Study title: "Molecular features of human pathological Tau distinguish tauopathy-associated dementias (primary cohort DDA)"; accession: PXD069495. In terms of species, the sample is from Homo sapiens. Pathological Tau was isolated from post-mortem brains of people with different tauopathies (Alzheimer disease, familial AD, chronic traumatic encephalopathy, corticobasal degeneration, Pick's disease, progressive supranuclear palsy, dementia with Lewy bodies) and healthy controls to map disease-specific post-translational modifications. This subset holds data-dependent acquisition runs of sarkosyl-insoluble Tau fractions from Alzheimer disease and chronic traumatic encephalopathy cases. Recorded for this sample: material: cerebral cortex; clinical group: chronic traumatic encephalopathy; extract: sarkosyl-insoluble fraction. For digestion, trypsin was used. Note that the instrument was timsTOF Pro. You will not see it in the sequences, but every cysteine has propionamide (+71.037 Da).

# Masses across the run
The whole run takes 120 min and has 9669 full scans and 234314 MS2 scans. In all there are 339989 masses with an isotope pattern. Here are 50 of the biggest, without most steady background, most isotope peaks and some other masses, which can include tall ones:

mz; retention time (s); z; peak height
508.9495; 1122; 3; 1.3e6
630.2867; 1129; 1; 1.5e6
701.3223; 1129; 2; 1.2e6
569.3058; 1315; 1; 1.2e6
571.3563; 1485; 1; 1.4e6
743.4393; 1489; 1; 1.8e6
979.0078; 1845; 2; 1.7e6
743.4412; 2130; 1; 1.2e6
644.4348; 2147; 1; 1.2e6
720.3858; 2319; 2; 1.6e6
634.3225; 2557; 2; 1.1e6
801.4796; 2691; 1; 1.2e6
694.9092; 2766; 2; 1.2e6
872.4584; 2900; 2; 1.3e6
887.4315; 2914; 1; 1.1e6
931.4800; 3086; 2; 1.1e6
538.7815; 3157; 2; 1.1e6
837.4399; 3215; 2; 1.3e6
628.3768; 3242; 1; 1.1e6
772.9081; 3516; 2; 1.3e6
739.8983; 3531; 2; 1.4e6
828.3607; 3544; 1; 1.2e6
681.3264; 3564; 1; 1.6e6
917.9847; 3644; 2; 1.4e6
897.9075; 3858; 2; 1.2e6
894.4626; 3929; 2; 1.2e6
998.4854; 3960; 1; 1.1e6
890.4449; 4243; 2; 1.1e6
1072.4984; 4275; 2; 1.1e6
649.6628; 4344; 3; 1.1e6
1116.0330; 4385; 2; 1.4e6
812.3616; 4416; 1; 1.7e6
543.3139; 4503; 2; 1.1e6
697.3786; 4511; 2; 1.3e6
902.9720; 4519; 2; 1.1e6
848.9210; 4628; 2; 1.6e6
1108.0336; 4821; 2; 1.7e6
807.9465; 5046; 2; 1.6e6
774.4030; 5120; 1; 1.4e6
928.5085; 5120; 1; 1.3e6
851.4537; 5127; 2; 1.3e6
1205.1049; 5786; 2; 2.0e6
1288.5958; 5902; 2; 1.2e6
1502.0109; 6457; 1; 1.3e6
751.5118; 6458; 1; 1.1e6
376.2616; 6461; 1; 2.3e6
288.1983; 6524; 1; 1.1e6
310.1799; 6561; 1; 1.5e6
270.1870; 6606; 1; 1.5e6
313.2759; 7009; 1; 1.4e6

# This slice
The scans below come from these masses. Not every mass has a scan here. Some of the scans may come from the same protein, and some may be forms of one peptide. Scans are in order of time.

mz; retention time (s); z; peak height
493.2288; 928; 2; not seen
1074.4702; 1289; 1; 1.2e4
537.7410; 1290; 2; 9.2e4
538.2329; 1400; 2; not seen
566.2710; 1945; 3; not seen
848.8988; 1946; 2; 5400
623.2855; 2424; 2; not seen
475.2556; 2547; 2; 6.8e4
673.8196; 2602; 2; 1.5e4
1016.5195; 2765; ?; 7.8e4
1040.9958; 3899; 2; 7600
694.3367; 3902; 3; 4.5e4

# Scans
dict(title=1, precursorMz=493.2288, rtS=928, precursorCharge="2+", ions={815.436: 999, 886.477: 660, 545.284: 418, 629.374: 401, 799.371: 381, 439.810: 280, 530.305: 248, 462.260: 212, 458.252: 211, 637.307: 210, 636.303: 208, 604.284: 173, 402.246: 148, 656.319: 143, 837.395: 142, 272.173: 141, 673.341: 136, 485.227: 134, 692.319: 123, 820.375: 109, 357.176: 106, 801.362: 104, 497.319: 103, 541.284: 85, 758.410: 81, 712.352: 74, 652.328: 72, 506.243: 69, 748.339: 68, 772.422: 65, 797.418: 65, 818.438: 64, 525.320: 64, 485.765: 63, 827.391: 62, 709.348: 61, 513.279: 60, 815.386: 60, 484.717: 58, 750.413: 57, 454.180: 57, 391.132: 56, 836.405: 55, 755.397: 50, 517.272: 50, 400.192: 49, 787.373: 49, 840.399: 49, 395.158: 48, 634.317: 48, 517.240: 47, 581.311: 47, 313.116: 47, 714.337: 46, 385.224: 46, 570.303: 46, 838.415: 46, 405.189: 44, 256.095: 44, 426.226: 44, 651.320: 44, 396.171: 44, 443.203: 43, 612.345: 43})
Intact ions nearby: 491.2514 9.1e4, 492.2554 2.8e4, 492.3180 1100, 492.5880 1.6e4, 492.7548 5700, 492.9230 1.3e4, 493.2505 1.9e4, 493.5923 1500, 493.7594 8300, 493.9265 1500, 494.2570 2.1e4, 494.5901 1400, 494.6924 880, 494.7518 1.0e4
Best match: GES(-h2o)GQSWPR
Est. probability: 55%
Also possible: GE(-h2o)SGQSWPR - 20%
The peaks do not settle the modification site.
Source protein: Prostaglandin E synthase 3 (PTGES3, Q15185), if the peptide is right
Annotated peaks under the best match: b3 (256.10) | y2 (272.17) | b4 (313.12) | y6-17(2+) (357.18) | y7(2+) (400.19) | y3 (458.25) | p-17(2+) (484.72) | y4 (545.28) | y5-17 (656.32) | y5 (673.34) | y6-18 (712.35) | y7 (799.37)

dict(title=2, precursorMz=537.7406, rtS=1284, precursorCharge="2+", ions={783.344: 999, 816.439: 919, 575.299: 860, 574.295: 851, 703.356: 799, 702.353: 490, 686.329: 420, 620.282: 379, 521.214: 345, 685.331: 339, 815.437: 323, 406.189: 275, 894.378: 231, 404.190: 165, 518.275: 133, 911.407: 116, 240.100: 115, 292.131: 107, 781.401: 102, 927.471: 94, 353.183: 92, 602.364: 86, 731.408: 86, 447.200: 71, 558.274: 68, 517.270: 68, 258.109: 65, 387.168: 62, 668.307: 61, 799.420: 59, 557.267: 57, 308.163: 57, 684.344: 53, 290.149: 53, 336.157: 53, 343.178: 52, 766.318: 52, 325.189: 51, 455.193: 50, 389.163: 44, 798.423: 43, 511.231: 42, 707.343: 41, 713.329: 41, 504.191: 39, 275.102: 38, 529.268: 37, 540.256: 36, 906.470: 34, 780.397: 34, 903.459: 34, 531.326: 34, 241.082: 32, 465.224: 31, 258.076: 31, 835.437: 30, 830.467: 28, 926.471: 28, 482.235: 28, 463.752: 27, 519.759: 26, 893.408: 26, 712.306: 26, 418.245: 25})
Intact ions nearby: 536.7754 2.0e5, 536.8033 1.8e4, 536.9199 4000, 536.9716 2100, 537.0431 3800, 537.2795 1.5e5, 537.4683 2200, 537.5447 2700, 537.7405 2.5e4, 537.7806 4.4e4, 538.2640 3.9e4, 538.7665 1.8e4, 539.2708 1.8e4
Best match: YQYVDCGR
Est. probability: 99%
Source protein: Transmembrane protein 106B (TMEM106B, Q9NUM4)
Annotated peaks: b2-17 (275.10) | b2 (292.13) | y3-17 (389.16) | y3 (406.19) | y7-18(2+) (447.20) | b3 (455.19) | y4-17 (504.19) | y4 (521.21) | y5 (620.28) | y6-17 (766.32) | y6 (783.34) | y7-17 (894.38) | y7 (911.41)
Looks chimeric with: EQLQGLNDR, 2+, precursor 536.78. Ions: b2 (258.11) | y2 (290.15) | y3 (404.19) | y4 (517.27) | y5 (574.30) | y6 (702.35) | y7 (815.44)

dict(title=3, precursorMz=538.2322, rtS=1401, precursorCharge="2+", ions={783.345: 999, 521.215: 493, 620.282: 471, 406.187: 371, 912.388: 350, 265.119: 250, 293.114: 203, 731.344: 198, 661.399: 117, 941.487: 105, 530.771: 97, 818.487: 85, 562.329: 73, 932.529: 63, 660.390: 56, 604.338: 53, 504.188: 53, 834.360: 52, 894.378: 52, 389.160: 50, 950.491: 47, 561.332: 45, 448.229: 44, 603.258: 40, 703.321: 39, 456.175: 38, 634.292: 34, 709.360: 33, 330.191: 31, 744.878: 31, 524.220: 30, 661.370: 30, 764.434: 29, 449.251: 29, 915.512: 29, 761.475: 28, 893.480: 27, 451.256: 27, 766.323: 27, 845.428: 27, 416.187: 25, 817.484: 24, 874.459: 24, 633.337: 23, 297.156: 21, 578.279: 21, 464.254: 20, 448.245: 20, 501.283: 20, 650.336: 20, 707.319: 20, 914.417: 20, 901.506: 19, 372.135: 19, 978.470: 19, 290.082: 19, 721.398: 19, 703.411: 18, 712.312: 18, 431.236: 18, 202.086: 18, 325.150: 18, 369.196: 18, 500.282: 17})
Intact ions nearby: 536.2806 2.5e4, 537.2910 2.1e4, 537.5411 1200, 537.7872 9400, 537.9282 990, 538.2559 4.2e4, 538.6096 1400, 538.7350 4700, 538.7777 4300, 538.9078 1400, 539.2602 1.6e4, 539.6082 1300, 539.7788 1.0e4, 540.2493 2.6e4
Compared with scan 2, the neutral mass is about 0.98 Da heavier. Recurring here: that scan's y3, y4, y5 and y6. Shifted by that mass: scan 2's b2 to 293.11, b3 to 456.18, y7 to 912.39.
Best match: YQ(deam)YVDCGR
Est. probability: 99%
Source protein: Transmembrane protein 106B (TMEM106B, Q9NUM4)
Annotated peaks: a2 (265.12) | int. DC (290.08) | b2 (293.11) | y3-17 (389.16) | y3 (406.19) | b3 (456.18) | y4-17 (504.19) | y4 (521.22) | y5-17 (603.26) | y5 (620.28) | y6-17 (766.32) | y6 (783.35) | y7-18 (894.38) | y7 (912.39)

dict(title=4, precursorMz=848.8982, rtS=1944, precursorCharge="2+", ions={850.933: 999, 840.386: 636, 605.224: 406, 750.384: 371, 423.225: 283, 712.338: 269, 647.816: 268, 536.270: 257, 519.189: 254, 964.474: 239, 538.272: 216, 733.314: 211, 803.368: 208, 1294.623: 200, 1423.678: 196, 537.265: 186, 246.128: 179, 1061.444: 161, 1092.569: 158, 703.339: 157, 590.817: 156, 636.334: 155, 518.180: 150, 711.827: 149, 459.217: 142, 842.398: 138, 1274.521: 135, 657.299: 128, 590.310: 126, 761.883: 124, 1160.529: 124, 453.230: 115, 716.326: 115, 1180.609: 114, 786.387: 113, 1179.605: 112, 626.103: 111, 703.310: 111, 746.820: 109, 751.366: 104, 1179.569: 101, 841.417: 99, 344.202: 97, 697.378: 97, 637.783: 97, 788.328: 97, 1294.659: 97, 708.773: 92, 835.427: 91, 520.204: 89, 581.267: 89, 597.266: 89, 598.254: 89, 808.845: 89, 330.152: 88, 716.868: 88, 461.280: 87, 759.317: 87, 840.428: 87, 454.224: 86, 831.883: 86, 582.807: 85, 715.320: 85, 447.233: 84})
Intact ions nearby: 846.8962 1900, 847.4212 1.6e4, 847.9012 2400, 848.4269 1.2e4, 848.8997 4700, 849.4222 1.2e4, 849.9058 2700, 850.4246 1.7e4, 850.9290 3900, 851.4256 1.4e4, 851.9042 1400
Best match: CVEDSKDVNVNFEK
Est. probability: 99%
Source protein: Prostaglandin E synthase 3 (PTGES3, Q15185)
Annotated peaks: a2 (246.13) | y3 (423.23) | y4 (537.27) | y9-17(2+) (538.27) | y10(2+) (590.31) | y10(2+) isotope (590.82) | b5 (605.22) | y5 (636.33) | b11(2+) (637.78) | y11(2+) (647.82) | y12-18(2+) (703.34) | y12(2+) (712.34) | b6-18 (715.32) | b6 (733.31) | y6 (750.38) | y13(2+) (761.88) | p-17(2+) (840.39) | y8 (964.47) | b9 (1061.44) | y9 (1092.57) | b10 (1160.53) | y10 (1179.61) | y10 isotope (1180.61) | y11 (1294.62) | y12 (1423.68)

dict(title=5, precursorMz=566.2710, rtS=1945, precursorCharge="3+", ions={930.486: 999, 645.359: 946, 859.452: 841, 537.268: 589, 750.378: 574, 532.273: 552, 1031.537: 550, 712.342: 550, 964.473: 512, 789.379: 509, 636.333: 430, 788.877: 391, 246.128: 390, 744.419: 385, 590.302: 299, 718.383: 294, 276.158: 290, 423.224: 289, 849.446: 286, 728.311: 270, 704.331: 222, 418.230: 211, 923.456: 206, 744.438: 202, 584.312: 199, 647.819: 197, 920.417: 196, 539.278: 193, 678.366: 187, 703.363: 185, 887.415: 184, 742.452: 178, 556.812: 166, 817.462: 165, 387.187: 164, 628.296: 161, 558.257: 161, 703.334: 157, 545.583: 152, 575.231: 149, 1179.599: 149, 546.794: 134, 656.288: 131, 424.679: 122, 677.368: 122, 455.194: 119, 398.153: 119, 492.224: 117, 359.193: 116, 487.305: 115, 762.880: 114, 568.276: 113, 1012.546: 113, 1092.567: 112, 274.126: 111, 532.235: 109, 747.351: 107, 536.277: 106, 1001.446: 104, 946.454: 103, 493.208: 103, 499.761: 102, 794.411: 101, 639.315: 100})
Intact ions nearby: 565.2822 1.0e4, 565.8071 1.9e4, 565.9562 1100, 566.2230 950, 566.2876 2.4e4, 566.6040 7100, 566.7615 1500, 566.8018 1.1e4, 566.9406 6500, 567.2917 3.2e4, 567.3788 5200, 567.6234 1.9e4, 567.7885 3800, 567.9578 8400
Same neutral mass as scan 4, in a different charge state and at about the same time. Recurring here: scan 4's y5, y6, y8, y9, y10, y10(2+), y11(2+) and y12(2+).
Best match: CVEDSKDVNVNFEK
Est. probability: 99%
Source protein: Prostaglandin E synthase 3 (PTGES3, Q15185)
Annotated peaks: a2 (246.13) | b2 (274.13) | y2 (276.16) | y3 (423.22) | b7(2+) (424.68) | y4 (537.27) | y9(2+) (546.79) | y10(2+) (590.30) | y5 (636.33) | y11-17(2+) (639.32) | y11(2+) (647.82) | y12-18(2+) (703.33) | y12(2+) (712.34) | y6 (750.38) | y7 (849.45) | y8-18 (946.45) | y8 (964.47) | y9 (1092.57) | y10 (1179.60)

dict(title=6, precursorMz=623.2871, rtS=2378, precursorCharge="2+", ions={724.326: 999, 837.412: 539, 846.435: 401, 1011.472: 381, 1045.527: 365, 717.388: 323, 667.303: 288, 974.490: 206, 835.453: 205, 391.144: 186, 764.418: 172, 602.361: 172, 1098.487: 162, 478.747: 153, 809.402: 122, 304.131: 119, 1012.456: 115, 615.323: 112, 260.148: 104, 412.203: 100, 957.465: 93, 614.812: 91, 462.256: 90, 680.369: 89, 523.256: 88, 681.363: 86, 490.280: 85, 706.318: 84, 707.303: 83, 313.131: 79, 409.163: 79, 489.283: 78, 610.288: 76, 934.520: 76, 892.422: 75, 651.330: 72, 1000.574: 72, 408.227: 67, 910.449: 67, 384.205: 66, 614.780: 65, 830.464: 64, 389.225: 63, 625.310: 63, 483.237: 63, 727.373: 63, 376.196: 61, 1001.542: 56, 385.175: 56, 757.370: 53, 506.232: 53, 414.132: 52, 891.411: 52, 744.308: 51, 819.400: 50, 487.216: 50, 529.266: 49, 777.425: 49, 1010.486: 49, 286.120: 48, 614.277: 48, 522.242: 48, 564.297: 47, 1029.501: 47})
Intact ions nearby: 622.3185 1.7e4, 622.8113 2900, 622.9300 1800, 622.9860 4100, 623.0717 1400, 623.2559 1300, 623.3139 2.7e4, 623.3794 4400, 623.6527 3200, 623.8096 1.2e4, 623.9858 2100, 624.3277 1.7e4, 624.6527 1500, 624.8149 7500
Best match: FSCLGGSDNFK
Est. probability: 99%
Source protein: Prostaglandin E synthase 3 (PTGES3, Q15185)
Annotated peaks: b3-18 (391.14) | y3 (408.23) | y9(2+) (506.23) | b4 (522.24) | y4 (523.26) | y5 (610.29) | p-18(2+) (614.28) | p-17(2+) (614.78) | y6 (667.30) | y7-18 (706.32) | y7-17 (707.30) | y7 (724.33) | y8-18 (819.40) | y8 (837.41) | y9 (1011.47) | y10 (1098.49)

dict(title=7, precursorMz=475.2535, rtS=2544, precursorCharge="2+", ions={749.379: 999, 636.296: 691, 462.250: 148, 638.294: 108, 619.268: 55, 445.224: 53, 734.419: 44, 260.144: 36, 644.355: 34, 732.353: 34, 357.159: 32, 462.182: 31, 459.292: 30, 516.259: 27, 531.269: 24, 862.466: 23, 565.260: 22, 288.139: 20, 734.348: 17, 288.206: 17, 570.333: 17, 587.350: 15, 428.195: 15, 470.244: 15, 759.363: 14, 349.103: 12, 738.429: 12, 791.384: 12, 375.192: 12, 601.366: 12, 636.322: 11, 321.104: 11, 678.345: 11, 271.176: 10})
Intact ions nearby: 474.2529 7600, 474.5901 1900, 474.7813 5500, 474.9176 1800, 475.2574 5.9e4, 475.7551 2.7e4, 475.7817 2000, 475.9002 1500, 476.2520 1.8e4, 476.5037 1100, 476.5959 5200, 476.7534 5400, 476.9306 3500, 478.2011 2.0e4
Best match: SILCCLR
Est. probability: 99%
Source protein: Prostaglandin E synthase 3 (PTGES3, Q15185)
Annotated peaks: int. LC-28 (260.14) | y2-17 (271.18) | int. LC (288.14) | y2 (288.21) | int. CC-28 (321.10) | int. CC (349.10) | y5(2+) (375.19) | y3-17 (445.22) | int. LCC (462.18) | y3 (462.25) | b4-18 (470.24) | y4-17 (619.27) | y4 (636.30) | y5-17 (732.35) | y5 (749.38) | y6 (862.47)

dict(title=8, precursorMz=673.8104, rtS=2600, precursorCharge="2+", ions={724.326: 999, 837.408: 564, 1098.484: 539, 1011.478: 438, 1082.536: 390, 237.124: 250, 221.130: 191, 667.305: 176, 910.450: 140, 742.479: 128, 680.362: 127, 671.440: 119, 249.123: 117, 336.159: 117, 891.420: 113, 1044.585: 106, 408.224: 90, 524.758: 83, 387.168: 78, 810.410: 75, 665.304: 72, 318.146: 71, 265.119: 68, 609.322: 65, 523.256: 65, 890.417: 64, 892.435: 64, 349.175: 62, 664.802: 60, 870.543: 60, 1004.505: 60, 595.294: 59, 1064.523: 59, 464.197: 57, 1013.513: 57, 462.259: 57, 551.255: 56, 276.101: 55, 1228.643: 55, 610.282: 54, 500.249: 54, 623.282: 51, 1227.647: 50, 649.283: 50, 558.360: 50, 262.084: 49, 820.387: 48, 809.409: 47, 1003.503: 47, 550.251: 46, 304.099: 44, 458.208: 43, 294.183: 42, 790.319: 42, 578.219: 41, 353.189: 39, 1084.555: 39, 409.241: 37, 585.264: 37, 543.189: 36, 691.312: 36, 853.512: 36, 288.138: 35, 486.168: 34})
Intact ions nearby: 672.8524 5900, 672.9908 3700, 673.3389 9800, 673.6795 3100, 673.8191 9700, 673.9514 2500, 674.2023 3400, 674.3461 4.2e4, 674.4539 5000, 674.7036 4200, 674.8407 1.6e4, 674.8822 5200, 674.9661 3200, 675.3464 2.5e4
Compared with scan 6, the neutral mass is about 101.05 Da heavier. The peaks in common include that scan's y3, y4, y5, y6, y7, y8 and y10. Shifted by that mass: scan 6's b4 to 623.28 (b5 here).
Best match: TFSCLGGSDNFK
Est. probability: 99%
Source protein: Prostaglandin E synthase 3 (PTGES3, Q15185)
Annotated peaks: a2 (221.13) | b2 (249.12) | int. SC (262.08) | int. CL (288.14) | y2 (294.18) | b3-18 (318.15) | b3 (336.16) | y3 (408.22) | y4 (523.26) | a5 (595.29) | y5 (610.28) | b5 (623.28) | p-18(2+) (664.80) | p-18(2+) isotope (665.30) | y6 (667.31) | y7 (724.33) | y8-17 (820.39) | y8 (837.41) | y10 (1098.48)

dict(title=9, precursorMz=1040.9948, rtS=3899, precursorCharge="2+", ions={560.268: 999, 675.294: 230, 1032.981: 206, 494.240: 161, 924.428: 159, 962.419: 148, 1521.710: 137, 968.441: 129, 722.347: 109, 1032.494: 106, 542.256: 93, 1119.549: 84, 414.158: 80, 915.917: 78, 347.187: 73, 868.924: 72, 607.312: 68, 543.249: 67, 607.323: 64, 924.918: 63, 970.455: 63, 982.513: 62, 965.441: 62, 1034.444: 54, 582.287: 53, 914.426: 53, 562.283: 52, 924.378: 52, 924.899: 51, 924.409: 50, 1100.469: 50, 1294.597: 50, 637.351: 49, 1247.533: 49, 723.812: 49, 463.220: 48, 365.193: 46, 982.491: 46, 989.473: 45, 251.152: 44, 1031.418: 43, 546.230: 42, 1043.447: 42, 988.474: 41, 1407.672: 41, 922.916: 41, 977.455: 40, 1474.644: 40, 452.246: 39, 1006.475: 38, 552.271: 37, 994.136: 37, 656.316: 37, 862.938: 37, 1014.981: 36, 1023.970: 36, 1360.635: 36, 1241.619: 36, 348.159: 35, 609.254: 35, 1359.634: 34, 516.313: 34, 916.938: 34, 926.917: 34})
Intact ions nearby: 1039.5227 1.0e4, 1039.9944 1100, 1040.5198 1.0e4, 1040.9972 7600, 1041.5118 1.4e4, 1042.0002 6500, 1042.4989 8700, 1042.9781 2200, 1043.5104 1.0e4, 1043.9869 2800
Best match: HLNEIDLFHCIDPNDSK
Est. probability: 99%
Source protein: Prostaglandin E synthase 3 (PTGES3, Q15185)
Annotated peaks: b2 (251.15) | b3-18 (347.19) | b3 (365.19) | y4 (463.22) | b4 (494.24) | y5-18 (542.26) | y5-17 (543.25) | y5 (560.27) | b5 (607.32) | y6 (675.29) | b6 (722.35) | y15(2+) (915.92) | b15(2+) (924.43) | y8 (962.42) | b8 (982.49) | p-17(2+) (1032.49) | b9 (1119.55) | y11 (1359.63) | y11 isotope (1360.64) | y12 (1474.64) | b12 (1521.71)

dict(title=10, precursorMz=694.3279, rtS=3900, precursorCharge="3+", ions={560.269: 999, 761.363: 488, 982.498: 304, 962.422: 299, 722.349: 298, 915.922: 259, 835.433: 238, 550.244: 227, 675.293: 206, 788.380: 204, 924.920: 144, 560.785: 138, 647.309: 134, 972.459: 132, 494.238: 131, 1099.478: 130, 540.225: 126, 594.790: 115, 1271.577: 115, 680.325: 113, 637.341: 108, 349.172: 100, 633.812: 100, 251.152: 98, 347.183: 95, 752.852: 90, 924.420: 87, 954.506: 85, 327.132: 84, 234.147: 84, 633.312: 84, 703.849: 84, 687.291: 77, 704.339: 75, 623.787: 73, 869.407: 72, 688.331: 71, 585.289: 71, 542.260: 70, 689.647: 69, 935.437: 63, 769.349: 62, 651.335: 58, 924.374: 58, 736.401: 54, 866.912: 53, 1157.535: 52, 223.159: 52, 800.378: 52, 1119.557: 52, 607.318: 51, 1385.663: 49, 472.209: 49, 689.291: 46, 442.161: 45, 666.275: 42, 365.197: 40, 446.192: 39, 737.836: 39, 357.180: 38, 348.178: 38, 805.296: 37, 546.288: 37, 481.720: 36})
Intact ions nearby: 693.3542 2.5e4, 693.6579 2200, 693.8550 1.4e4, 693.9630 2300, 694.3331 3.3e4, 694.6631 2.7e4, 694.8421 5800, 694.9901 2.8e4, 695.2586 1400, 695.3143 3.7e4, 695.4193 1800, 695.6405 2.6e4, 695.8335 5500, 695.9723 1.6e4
Same neutral mass as scan 9, in a different charge state and at about the same time. Recurring here: that scan's b6, b8, b9, b15(2+), y5, y6, y8 and y15(2+).
Best match: HLNEIDLFHCIDPNDSK
Est. probability: 99%
Source protein: Prostaglandin E synthase 3 (PTGES3, Q15185)
Annotated peaks: a2 (223.16) | y2 (234.15) | b2 (251.15) | int. DPN (327.13) | b3-18 (347.18) | y3 (349.17) | int. LNE (357.18) | b3 (365.20) | y4-17 (446.19) | y8(2+) (481.72) | b4 (494.24) | int. HCID (540.23) | y5-18 (542.26) | y9(2+) (550.24) | y5 (560.27) | b5 (607.32) | y10(2+) (623.79) | b10(2+) (647.31) | y6 (675.29) | y11(2+) (680.33) | p-18(3+) (688.33) | b11(2+) (703.85) | b6-18 (704.34) | b6 (722.35) | y12(2+) (737.84) | b12-17(2+) (752.85) | b12(2+) (761.36) | y7 (788.38) | b7 (835.43) | b14(2+) (866.91) | y15(2+) (915.92) | b15(2+) (924.42) | b15(2+) isotope (924.92) | a8 (954.51) | y8 (962.42) | y16(2+) (972.46) | b8 (982.50) | y9 (1099.48) | b9 (1119.56)

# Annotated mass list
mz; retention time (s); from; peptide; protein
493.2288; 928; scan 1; GES(-h2o)GQSWPR (uncertain); PTGES3, if the peptide is right
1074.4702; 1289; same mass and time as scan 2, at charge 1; YQYVDCGR; TMEM106B
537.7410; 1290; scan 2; YQYVDCGR; TMEM106B
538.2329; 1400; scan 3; YQ(deam)YVDCGR; TMEM106B
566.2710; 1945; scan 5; CVEDSKDVNVNFEK; PTGES3
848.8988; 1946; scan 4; CVEDSKDVNVNFEK; PTGES3
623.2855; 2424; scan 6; FSCLGGSDNFK; PTGES3
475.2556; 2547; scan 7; SILCCLR; PTGES3
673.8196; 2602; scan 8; TFSCLGGSDNFK; PTGES3
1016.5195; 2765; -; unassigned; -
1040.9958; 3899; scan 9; HLNEIDLFHCIDPNDSK; PTGES3
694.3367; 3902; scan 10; HLNEIDLFHCIDPNDSK; PTGES3

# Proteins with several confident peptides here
- Scans 4, 5, 6, 7, 8, 9 and 10: 5 peptides of Prostaglandin E synthase 3 (PTGES3, Q15185). These scans cover residues 20-33, 37-65 and 72-78 of its 160 residues. Scan 1 may belong here too.